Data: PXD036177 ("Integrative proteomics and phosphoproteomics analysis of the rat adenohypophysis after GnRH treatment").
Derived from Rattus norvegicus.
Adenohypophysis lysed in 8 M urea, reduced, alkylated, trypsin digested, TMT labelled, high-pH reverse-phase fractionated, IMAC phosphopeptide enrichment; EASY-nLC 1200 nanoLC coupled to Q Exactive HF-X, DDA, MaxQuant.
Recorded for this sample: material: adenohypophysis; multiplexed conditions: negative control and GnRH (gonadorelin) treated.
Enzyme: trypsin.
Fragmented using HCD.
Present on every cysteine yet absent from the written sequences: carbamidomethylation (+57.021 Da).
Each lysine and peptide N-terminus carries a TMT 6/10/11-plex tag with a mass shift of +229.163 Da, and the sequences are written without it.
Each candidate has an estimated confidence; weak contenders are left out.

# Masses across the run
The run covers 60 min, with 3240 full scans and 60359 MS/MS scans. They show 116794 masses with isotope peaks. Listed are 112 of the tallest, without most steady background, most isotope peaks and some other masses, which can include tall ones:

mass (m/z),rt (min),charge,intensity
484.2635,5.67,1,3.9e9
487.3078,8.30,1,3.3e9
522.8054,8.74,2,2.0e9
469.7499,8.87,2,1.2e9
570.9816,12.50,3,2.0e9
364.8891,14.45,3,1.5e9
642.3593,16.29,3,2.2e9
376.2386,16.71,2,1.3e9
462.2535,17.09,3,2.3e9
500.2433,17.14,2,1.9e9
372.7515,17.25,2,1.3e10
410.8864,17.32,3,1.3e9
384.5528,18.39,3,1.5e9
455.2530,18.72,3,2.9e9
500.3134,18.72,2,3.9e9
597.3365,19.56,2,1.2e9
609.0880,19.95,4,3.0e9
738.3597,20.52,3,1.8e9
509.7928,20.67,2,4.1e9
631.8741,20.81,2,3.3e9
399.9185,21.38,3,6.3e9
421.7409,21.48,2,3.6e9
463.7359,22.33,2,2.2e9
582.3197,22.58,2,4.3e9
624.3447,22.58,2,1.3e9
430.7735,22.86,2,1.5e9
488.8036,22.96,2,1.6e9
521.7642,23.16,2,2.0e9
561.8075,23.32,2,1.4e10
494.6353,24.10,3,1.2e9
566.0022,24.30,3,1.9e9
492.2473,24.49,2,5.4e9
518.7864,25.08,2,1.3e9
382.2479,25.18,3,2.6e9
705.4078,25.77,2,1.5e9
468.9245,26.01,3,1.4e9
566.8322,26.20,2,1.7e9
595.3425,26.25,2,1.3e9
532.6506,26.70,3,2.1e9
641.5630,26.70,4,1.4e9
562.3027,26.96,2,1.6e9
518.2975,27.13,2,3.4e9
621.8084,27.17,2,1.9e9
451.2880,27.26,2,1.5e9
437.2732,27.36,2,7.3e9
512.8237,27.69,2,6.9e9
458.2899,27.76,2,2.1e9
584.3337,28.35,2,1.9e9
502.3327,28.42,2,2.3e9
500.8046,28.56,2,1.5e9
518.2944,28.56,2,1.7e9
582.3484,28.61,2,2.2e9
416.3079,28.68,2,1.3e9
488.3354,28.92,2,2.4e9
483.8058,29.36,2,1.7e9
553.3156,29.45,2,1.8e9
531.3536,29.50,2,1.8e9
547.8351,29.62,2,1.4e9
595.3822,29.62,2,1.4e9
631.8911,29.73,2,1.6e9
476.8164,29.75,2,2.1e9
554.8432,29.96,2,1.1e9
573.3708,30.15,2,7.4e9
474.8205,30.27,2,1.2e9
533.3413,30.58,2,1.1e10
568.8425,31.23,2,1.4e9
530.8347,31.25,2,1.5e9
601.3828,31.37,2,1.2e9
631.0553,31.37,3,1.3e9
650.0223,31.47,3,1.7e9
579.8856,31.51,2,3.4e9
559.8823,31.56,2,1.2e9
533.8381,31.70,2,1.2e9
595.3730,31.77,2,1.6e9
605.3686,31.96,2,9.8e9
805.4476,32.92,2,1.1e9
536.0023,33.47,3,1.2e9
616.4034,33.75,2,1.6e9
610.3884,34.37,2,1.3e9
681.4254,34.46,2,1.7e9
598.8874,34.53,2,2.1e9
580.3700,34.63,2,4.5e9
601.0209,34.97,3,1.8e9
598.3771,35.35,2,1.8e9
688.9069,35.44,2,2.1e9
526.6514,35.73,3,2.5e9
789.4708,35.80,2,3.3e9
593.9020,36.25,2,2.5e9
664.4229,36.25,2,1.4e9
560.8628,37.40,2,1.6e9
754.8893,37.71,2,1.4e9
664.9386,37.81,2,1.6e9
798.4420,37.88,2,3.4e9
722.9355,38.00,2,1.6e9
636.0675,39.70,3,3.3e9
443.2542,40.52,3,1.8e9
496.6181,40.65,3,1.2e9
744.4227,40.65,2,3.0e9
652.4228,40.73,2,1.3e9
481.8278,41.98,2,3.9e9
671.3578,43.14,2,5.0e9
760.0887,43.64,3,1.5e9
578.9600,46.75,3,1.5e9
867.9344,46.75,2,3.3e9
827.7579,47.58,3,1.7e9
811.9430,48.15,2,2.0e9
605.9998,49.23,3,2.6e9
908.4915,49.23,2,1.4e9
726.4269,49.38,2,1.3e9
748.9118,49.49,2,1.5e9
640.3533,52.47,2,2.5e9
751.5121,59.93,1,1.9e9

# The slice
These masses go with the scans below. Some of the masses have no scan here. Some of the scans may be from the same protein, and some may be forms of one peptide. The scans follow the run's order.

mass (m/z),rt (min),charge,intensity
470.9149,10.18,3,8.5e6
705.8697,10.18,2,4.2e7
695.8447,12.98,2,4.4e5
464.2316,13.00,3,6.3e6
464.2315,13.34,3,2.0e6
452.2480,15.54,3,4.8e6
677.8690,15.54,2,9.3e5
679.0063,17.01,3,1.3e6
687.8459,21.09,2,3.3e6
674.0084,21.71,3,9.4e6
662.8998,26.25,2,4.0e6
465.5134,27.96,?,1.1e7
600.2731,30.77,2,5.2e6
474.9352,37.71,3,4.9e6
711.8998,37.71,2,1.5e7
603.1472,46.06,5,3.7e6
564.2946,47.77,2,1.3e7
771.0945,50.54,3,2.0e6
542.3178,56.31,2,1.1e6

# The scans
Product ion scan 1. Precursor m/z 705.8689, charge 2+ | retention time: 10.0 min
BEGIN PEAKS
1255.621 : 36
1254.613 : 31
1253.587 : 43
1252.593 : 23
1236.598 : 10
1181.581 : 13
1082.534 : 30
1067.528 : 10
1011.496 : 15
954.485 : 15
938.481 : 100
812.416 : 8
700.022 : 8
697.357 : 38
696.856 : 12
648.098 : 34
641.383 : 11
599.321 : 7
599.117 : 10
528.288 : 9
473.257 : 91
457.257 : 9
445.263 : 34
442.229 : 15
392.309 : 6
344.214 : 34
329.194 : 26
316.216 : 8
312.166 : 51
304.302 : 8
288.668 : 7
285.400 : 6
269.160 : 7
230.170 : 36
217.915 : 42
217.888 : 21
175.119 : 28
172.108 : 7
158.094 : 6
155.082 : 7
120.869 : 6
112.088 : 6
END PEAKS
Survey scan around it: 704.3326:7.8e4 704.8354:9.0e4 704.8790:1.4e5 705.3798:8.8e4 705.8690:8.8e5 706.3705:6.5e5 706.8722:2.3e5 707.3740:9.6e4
Suggested sequence: NEPQNAAGAPGR [99%]
Source protein: small monomeric GTPase (Rab5c, F7ERX6)
Fragment annotation: 175.119: y1 | 329.194: y3 | 457.257: y5 | 528.288: y6 | 599.321: y7 | 938.481: y10 | 1067.528: y11 | 344.214: b1 | 473.257: b2 | 812.416: b5 | 954.485: b7 | 1011.496: b8 | 1082.534: b9 | 1236.598: b11 | 158.094: y1-NH3 | 312.166: y3-NH3 | 316.216: a1 | 445.263: a2 | 696.856: precursor-H2O++ | 697.357: precursor-NH3++ | 155.082: int. PG | 112.088: imm R-NH3 | 230.170: whole tag

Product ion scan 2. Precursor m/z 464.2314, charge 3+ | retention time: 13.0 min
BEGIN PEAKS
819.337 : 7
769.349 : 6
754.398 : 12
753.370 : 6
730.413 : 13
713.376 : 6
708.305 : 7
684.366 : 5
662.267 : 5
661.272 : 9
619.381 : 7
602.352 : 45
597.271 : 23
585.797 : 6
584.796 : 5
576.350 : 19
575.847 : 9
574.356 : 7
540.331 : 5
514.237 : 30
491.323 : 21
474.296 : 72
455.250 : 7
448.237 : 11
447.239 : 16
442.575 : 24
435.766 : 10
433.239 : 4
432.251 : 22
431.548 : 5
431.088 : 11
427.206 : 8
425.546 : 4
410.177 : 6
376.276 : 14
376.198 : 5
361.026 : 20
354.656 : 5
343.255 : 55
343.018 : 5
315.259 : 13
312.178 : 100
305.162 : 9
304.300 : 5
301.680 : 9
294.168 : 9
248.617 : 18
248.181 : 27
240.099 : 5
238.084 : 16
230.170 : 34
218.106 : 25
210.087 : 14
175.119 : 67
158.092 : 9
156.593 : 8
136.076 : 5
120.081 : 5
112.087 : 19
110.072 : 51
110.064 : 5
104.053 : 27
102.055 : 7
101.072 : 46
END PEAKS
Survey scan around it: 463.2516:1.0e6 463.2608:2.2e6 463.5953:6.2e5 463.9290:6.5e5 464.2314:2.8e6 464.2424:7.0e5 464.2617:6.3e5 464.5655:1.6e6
Suggested sequence: IMQQM[Oxidation]SDHR [99%]
Source protein: N(G),N(G)-dimethylarginine dimethylaminohydrolase 1 (Ddah1, O08557)
Fragment annotation: 175.119: y1 | 312.178: y2 | 156.593: y2++ | 427.206: y3 | 514.237: y4 | 661.272: y5 | 343.255: b1 | 474.296: b2 | 602.352: b3 | 730.413: b4 | 158.092: y1-NH3 | 294.168: y2-H2O | 410.177: y3-NH3 | 248.617: y4-H2O++ | 597.271: y5-CH4SO | 315.259: a1 | 574.356: a3 | 101.072: imm Q | 104.053: imm M | 110.072: imm H | 112.087: imm R-NH3 | 230.170: whole tag

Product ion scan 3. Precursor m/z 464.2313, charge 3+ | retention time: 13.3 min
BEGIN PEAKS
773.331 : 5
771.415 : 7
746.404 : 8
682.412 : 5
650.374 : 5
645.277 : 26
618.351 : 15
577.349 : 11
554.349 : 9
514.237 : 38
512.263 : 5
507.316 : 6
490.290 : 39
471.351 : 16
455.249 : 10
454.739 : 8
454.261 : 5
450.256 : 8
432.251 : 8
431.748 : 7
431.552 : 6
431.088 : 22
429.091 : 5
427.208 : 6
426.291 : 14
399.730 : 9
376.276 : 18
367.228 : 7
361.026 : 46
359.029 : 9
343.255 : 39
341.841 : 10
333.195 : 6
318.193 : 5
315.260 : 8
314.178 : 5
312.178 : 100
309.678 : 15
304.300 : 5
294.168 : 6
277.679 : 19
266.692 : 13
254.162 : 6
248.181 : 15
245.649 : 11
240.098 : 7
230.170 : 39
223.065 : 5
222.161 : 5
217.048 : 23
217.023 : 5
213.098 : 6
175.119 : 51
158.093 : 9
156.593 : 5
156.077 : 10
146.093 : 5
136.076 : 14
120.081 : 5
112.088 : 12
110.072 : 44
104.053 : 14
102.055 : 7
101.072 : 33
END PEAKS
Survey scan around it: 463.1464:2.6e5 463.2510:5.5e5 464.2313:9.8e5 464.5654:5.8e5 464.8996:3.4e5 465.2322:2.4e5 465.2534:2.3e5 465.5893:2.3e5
The same precursor as scan 2 and at about the same time. A modification may sit on another residue here, which would move the fragments between the two sites. The peaks in common include scan 2's b1, y1, y2, y2++, y3 and y4.
Suggested sequence: IM[Oxidation]QQMSDHR [99%]
Source protein: N(G),N(G)-dimethylarginine dimethylaminohydrolase 1 (Ddah1, O08557)
Fragment annotation: 175.119: y1 | 312.178: y2 | 156.593: y2++ | 427.208: y3 | 514.237: y4 | 645.277: y5 | 773.331: y6 | 343.255: b1 | 490.290: b2 | 618.351: b3 | 746.404: b4 | 158.093: y1-NH3 | 294.168: y2-H2O | 426.291: b2-CH4SO | 554.349: b3-CH4SO | 682.412: b4-CH4SO | 315.260: a1 | 101.072: imm Q | 104.053: imm M | 110.072: imm H | 112.088: imm R-NH3 | 230.170: whole tag

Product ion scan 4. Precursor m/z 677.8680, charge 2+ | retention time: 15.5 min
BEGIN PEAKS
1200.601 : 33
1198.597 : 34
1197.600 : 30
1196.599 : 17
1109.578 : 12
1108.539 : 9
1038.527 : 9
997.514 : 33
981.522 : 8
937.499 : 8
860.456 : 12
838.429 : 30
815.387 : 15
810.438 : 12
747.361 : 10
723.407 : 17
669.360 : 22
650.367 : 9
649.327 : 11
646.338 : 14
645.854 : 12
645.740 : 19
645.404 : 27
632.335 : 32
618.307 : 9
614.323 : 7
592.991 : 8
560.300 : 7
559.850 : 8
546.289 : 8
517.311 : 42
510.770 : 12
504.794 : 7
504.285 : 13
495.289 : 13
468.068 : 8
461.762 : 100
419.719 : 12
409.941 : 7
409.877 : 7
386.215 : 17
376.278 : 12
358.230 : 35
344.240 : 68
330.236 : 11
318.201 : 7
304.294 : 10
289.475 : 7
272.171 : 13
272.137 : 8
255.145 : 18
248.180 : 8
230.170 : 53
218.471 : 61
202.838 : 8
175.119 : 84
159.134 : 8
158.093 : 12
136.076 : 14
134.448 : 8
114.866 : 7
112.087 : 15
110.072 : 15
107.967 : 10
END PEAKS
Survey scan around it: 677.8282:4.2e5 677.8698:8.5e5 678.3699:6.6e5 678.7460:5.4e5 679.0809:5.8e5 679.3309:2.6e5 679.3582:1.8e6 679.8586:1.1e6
Suggested sequence: QHLDDVTAAR [99%]
Source protein: DNA-directed RNA polymerase II subunit GRINL1A (Polr2m, Q91XQ4)
Fragment annotation: 175.119: y1 | 517.311: y5 | 632.335: y6 | 747.361: y7 | 860.456: y8 | 997.514: y9 | 358.230: b1 | 495.289: b2 | 723.407: b4 | 838.429: b5 | 419.719: b5++ | 937.499: b6 | 1038.527: b7 | 1109.578: b8 | 158.093: y1-NH3 | 614.323: y6-H2O | 510.770: b7-H2O++ | 546.289: b8-H2O++ | 330.236: a1 | 810.438: a5 | 669.360: precursor-NH3++ | 110.072: imm H | 112.087: imm R-NH3 | 230.170: whole tag

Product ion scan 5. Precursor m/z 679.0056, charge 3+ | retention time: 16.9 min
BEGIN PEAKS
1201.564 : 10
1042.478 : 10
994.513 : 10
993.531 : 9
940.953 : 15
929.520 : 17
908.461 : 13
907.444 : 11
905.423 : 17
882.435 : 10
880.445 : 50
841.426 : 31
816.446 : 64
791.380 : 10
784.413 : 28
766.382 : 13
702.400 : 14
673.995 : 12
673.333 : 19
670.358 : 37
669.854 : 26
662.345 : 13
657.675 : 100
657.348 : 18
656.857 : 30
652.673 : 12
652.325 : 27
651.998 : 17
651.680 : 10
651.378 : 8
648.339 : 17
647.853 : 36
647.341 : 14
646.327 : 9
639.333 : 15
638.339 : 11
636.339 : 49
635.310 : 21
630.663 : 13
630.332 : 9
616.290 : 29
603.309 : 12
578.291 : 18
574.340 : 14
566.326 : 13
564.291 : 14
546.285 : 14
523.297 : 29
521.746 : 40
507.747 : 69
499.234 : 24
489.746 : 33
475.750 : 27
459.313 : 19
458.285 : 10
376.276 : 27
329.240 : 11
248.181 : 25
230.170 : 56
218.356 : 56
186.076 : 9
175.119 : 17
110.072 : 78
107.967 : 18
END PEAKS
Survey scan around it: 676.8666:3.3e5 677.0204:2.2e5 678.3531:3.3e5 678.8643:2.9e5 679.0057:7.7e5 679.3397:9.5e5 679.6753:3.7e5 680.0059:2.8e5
Suggested sequence: VEEGM[Oxidation]NHINQDM[Oxidation]K [99%]
Source protein: Isoform 2 of Synaptosomal-associated protein 25 (Snap25, P60881-2) (or a close relative)
Fragment annotation: 376.276: y1 | 638.339: y3 | 880.445: y5 | 993.531: y6 | 329.240: b1 | 458.285: b2 | 791.380: b5 | 905.423: b6 | 1042.478: b7 | 521.746: b7++ | 578.291: b8++ | 635.310: b9++ | 459.313: y2-CH4SO | 574.340: y3-CH4SO | 702.400: y4-CH4SO | 816.446: y5-CH4SO | 841.426: b6-CH4SO | 657.675: precursor-CH4SO+++ | 673.333: precursor-NH3+++ | 110.072: imm H | 230.170: whole tag

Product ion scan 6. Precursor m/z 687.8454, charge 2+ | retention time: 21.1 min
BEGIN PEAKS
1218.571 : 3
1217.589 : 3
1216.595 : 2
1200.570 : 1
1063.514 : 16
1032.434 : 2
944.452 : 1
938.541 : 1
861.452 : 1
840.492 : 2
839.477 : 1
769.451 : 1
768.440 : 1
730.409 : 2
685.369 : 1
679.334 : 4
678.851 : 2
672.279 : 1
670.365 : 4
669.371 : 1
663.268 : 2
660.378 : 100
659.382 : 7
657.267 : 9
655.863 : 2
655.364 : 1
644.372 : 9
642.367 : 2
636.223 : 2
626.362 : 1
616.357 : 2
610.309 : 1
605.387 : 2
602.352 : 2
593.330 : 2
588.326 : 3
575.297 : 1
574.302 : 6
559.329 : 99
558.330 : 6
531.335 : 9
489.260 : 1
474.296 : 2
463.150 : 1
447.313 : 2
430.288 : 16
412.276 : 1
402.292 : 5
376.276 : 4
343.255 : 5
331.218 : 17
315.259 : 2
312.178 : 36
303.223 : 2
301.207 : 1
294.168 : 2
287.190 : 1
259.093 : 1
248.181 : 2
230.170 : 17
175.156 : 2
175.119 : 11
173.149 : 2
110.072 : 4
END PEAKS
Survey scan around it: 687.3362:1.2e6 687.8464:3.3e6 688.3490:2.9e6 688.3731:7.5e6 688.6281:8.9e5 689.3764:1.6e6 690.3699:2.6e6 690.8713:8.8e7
Relative to scan 3, the neutral mass is about 16.00 Da lighter. Shared peaks include scan 3's b1, y1 and y2. Shifted by that mass: scan 3's b2 to 474.296, b3 to 602.352, b4 to 730.409.
Suggested sequence: IMQQMSDHR [99%]
Source protein: N(G),N(G)-dimethylarginine dimethylaminohydrolase 1 (Ddah1, O08557)
Fragment annotation: 175.119: y1 | 312.178: y2 | 1032.434: y8 | 343.255: b1 | 474.296: b2 | 602.352: b3 | 730.409: b4 | 861.452: b5 | 1063.514: b7 | 1200.570: b8 | 294.168: y2-H2O | 315.259: a1 | 679.334: precursor-NH3++ | 110.072: imm H | 230.170: whole tag

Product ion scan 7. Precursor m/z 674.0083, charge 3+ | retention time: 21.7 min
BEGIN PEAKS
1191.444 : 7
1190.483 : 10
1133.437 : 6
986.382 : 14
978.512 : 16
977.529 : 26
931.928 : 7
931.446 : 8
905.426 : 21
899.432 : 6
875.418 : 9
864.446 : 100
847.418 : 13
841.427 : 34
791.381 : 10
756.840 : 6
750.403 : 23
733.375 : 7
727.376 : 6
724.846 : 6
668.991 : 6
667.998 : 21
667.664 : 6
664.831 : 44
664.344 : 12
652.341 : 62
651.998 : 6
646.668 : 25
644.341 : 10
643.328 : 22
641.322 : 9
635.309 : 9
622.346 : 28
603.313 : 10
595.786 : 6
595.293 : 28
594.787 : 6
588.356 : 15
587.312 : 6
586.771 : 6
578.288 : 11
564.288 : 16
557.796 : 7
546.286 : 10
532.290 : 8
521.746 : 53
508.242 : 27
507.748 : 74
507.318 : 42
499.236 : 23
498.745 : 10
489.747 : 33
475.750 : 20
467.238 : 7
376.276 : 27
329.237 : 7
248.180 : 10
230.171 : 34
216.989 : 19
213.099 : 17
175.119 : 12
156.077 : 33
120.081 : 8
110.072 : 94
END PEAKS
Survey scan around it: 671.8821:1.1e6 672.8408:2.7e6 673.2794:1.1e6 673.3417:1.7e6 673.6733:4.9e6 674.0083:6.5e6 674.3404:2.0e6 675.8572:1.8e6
Suggested sequence: VEEGM[Oxidation]NHINQDMK via the M+1 peak [99%]
Source protein: Isoform 2 of Synaptosomal-associated protein 25 (Snap25, P60881-2) (or a close relative)
Fragment annotation: 376.276: y1 | 507.318: y2 | 622.346: y3 | 750.403: y4 | 864.446: y5 | 977.529: y6 | 557.796: y7++ | 329.237: b1 | 644.341: b4 | 791.381: b5 | 905.426: b6 | 521.746: b7++ | 578.288: b8++ | 635.309: b9++ | 733.375: y4-NH3 | 847.418: y5-NH3 | 841.427: b6-CH4SO | 652.341: precursor-CH4SO+++ | 667.664: precursor-H2O+++ | 667.998: precursor-NH3+++ | 110.072: imm H | 230.171: whole tag

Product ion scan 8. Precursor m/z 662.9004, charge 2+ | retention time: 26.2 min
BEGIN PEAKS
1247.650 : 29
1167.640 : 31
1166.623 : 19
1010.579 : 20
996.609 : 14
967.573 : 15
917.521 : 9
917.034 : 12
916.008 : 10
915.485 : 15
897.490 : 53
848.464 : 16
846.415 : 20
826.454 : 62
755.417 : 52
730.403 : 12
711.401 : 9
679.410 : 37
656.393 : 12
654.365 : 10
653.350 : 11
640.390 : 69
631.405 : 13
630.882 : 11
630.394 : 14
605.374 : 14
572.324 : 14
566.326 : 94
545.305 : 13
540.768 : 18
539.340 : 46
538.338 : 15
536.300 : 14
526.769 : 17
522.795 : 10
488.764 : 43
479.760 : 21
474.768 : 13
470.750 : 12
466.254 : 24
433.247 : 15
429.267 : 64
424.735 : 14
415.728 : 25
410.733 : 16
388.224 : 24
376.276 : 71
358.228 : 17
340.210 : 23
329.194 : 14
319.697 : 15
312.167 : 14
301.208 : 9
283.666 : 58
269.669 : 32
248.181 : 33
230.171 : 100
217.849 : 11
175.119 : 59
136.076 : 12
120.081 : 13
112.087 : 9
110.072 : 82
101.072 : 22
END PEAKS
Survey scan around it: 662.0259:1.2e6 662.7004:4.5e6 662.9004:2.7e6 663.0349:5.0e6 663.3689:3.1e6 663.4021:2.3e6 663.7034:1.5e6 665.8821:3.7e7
Suggested sequence: QAVQVLQPGR [90%]
Source protein: FHF complex subunit HOOK-interacting protein 1B (Fhip1b, A0ABK0LEE8)
Fragment annotation: 175.119: y1 | 329.194: y3 | 967.573: y9 | 358.228: b1 | 429.267: b2 | 656.393: b4 | 996.609: b7 | 312.167: y3-NH3 | 101.072: imm Q | 112.087: imm R-NH3 | 230.171: whole tag

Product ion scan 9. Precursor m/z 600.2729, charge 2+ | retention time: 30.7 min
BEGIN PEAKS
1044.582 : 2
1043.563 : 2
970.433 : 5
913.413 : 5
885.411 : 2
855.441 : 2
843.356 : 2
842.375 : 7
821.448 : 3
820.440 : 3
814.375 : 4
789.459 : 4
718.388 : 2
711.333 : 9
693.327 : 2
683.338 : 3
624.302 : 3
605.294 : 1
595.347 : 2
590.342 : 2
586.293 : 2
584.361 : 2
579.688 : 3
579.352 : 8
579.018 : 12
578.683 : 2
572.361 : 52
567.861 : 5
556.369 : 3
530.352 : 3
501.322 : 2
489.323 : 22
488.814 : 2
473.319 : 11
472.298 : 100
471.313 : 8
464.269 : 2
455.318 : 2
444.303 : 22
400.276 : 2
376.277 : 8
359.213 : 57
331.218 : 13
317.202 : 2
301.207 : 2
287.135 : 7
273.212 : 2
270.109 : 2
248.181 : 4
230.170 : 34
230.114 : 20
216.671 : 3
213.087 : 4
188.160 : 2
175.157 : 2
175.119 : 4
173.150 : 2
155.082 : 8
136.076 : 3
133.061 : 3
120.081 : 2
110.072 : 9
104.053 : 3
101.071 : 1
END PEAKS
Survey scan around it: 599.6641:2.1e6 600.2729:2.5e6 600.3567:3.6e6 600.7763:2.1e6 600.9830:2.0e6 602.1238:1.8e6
Suggested sequence: SFCSMAGPN [90%]
Source protein: N(G),N(G)-dimethylarginine dimethylaminohydrolase 1 (Ddah1, O08557)
Fragment annotation: 133.061: y1 | 230.114: y2 | 287.135: y3 | 317.202: b1 | 464.269: b2 | 624.302: b3 | 711.333: b4 | 842.375: b5 | 913.413: b6 | 970.433: b7 | 213.087: y2-NH3 | 270.109: y3-NH3 | 693.327: b4-H2O | 683.338: a4 | 814.375: a5 | 885.411: a6 | 104.053: imm M | 120.081: imm F | 230.170: whole tag

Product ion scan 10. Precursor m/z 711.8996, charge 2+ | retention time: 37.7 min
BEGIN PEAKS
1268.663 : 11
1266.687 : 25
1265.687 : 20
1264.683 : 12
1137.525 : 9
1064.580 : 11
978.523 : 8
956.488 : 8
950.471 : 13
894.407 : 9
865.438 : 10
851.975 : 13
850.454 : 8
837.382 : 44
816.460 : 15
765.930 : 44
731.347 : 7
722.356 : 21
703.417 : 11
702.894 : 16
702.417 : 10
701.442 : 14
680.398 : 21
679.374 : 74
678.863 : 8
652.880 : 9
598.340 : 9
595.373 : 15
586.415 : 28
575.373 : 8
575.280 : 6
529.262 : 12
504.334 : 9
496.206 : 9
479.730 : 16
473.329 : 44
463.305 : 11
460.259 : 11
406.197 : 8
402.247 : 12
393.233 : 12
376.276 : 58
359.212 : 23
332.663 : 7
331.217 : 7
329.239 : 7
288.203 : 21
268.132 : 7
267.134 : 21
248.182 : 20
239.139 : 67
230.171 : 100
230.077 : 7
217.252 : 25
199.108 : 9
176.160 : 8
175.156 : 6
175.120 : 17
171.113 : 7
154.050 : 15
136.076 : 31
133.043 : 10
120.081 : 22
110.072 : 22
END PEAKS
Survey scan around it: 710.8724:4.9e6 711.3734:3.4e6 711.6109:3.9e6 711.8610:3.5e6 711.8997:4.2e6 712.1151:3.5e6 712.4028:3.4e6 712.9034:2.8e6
Suggested sequence: ETFDDLPK [99%]
Source protein: Ras-related protein Rab-12 (Rab12, P35284)
Fragment annotation: 376.276: y1 | 473.329: y2 | 586.415: y3 | 701.442: y4 | 816.460: y5 | 1064.580: y7 | 359.212: b1 | 460.259: b2 | 722.356: b4 | 837.382: b5 | 950.471: b6 | 331.217: a1 | 702.894: precursor-H2O++ | 120.081: imm F | 230.171: whole tag

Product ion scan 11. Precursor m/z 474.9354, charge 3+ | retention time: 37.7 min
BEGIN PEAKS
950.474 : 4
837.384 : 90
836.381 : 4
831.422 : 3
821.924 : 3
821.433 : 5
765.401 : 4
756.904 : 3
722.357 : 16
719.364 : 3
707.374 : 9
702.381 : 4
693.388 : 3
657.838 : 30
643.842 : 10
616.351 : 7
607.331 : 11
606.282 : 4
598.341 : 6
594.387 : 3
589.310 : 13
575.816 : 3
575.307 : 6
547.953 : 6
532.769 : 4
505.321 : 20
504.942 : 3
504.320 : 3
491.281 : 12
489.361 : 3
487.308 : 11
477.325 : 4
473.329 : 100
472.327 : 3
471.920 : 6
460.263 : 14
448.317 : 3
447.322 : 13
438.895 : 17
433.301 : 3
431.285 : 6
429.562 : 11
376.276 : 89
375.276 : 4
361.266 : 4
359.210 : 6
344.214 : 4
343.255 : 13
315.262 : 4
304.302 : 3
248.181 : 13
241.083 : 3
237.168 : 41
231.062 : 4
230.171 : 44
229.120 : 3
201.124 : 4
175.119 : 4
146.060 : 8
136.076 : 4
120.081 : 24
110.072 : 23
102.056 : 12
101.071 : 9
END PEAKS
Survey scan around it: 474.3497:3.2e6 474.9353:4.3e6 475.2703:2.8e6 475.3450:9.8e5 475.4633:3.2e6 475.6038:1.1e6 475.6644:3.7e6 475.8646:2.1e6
The same neutral mass as scan 10, in a different charge state and at about the same time. The peaks in common include that scan's b1, b2, b4, b5, b6, y1 and y2.
Suggested sequence: ETFDDLPK [99%]
Source protein: Ras-related protein Rab-12 (Rab12, P35284)
Fragment annotation: 376.276: y1 | 473.329: y2 | 237.168: y2++ | 359.210: b1 | 460.263: b2 | 607.331: b3 | 722.357: b4 | 837.384: b5 | 950.474: b6 | 201.124: int. DL-CO | 229.120: int. DL | 231.062: int. DD | 102.056: imm E | 120.081: imm F | 230.171: whole tag

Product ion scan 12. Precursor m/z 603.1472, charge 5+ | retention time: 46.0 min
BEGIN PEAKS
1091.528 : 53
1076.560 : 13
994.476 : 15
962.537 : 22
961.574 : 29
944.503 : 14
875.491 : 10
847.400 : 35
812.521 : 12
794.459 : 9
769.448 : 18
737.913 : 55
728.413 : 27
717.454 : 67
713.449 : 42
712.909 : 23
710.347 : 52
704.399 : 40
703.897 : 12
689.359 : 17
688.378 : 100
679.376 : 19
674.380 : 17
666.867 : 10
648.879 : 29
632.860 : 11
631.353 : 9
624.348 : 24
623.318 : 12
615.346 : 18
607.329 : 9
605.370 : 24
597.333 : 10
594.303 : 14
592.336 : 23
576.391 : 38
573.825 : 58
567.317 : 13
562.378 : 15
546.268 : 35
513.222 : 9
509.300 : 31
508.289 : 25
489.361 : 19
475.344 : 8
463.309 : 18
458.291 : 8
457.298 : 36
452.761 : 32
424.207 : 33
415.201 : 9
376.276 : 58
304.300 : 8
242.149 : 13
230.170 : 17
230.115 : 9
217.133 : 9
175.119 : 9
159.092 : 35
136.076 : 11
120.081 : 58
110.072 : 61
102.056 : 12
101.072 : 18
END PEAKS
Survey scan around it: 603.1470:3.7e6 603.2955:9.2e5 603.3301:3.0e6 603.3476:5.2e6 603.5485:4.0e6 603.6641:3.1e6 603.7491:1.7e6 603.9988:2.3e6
Suggested sequence: SDKDLETQVIQLNEQVHSLK [99%]
Source protein: Microtubule-associated protein RP/EB family member 2 (Mapre2, Q3B8Q0)
Fragment annotation: 376.276: y1 | 489.361: y2 | 576.391: y3 | 713.449: y4 | 812.521: y5 | 592.336: y8++ | 648.879: y9++ | 712.909: y10++ | 769.448: y11++ | 452.761: b4++ | 509.300: b5++ | 573.825: b6++ | 624.348: b7++ | 688.378: b8++ | 737.913: b9++ | 794.459: b10++ | 703.897: y10-H2O++ | 704.399: y10-NH3++ | 615.346: b7-H2O++ | 679.376: b8-H2O++ | 230.115: int. TQ | 242.149: int. IQ | 101.072: imm Q | 102.056: imm E | 110.072: imm H | 230.170: whole tag
Likely interfering peptide: VQFIPFHSDLGYR/3 at m/z 603.33, with 175.119: y1 | 457.298: b2 | 508.289: y4 | 623.318: y5 | 710.347: y6 | 717.454: b4 | 961.574: b6 | 994.476: y8 | 1091.528: y9

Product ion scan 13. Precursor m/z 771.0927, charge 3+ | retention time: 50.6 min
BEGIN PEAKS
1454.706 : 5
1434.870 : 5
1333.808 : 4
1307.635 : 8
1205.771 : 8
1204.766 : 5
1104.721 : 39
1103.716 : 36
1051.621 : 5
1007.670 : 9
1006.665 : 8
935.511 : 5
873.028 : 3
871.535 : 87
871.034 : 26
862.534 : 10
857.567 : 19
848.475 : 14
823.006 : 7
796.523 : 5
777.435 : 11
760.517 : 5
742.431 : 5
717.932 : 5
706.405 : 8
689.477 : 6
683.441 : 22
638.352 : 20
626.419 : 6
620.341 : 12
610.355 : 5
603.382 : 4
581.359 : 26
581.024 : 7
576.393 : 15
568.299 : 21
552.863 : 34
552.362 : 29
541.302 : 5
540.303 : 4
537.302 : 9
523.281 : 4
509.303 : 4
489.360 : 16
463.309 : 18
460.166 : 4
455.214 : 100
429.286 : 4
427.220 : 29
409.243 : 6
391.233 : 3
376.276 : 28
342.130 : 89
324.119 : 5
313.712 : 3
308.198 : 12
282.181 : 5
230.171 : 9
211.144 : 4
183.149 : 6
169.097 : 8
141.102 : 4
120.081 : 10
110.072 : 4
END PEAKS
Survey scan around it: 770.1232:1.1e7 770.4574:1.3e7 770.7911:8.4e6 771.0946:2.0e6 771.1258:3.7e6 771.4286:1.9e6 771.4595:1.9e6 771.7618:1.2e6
Suggested sequence: IESFAASQEDFPALLSK [99%]
Source protein: FHF complex subunit HOOK-interacting protein 1B (Fhip1b, A0ABK0LEE8)
Fragment annotation: 376.276: y1 | 463.309: y2 | 576.393: y3 | 689.477: y4 | 760.517: y5 | 857.567: y6 | 429.286: y6++ | 706.405: b4 | 777.435: b5 | 848.475: b6 | 935.511: b7 | 1307.635: b10 | 1454.706: b11 | 120.081: imm F | 230.171: whole tag

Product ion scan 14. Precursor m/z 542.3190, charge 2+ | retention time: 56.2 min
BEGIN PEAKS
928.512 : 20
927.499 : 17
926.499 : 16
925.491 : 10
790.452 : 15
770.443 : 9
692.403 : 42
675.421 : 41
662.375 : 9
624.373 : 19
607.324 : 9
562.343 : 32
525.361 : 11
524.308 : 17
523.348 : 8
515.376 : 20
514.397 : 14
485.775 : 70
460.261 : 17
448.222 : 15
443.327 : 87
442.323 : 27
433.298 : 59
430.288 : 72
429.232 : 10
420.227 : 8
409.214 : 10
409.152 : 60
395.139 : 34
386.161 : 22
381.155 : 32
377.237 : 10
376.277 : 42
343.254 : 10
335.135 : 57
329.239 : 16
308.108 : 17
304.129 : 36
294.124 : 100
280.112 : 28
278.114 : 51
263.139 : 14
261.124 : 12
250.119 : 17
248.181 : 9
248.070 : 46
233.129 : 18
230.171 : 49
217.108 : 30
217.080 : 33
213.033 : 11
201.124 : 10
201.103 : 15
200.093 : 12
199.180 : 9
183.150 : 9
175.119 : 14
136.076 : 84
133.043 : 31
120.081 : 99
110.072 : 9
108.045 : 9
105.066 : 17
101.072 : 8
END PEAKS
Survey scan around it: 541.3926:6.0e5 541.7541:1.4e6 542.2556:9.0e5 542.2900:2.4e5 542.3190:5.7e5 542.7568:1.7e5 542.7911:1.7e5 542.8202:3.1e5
Suggested sequence: unknown

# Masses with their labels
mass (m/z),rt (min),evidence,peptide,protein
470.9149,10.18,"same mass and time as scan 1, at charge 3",NEPQNAAGAPGR,Rab5c
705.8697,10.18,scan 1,NEPQNAAGAPGR,Rab5c
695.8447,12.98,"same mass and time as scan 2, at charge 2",IMQQM[Oxidation]SDHR,Ddah1
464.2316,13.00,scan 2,IMQQM[Oxidation]SDHR,Ddah1
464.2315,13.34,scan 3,IM[Oxidation]QQMSDHR,Ddah1
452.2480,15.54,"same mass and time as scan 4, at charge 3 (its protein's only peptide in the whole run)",QHLDDVTAAR,Polr2m (rests on one peptide)
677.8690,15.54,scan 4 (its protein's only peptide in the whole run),QHLDDVTAAR,Polr2m (rests on one peptide)
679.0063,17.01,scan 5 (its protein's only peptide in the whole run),VEEGM[Oxidation]NHINQDM[Oxidation]K,Snap25 (or a close relative) (rests on one peptide)
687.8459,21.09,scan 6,IMQQMSDHR,Ddah1
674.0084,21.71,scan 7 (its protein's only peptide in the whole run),VEEGM[Oxidation]NHINQDMK via the M+1 peak,Snap25 (or a close relative) (rests on one peptide)
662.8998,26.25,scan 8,QAVQVLQPGR,Fhip1b
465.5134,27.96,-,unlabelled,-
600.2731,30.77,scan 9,SFCSMAGPN,Ddah1
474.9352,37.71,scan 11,ETFDDLPK,Rab12
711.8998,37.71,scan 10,ETFDDLPK,Rab12
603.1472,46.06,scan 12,SDKDLETQVIQLNEQVHSLK,Mapre2
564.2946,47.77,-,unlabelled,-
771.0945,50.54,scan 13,IESFAASQEDFPALLSK,Fhip1b
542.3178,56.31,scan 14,unlabelled,-

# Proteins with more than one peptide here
- Scans 2, 3, 6 and 9: 2 peptides of N(G),N(G)-dimethylarginine dimethylaminohydrolase 1 (Ddah1, O08557). These scans cover residues 176-184 and 200-208 of its 285 residues.
- Scans 8 and 13: 2 peptides of FHF complex subunit HOOK-interacting protein 1B (Fhip1b, A0ABK0LEE8). These scans cover residues 825-841 and 894-903 of its 1001 residues.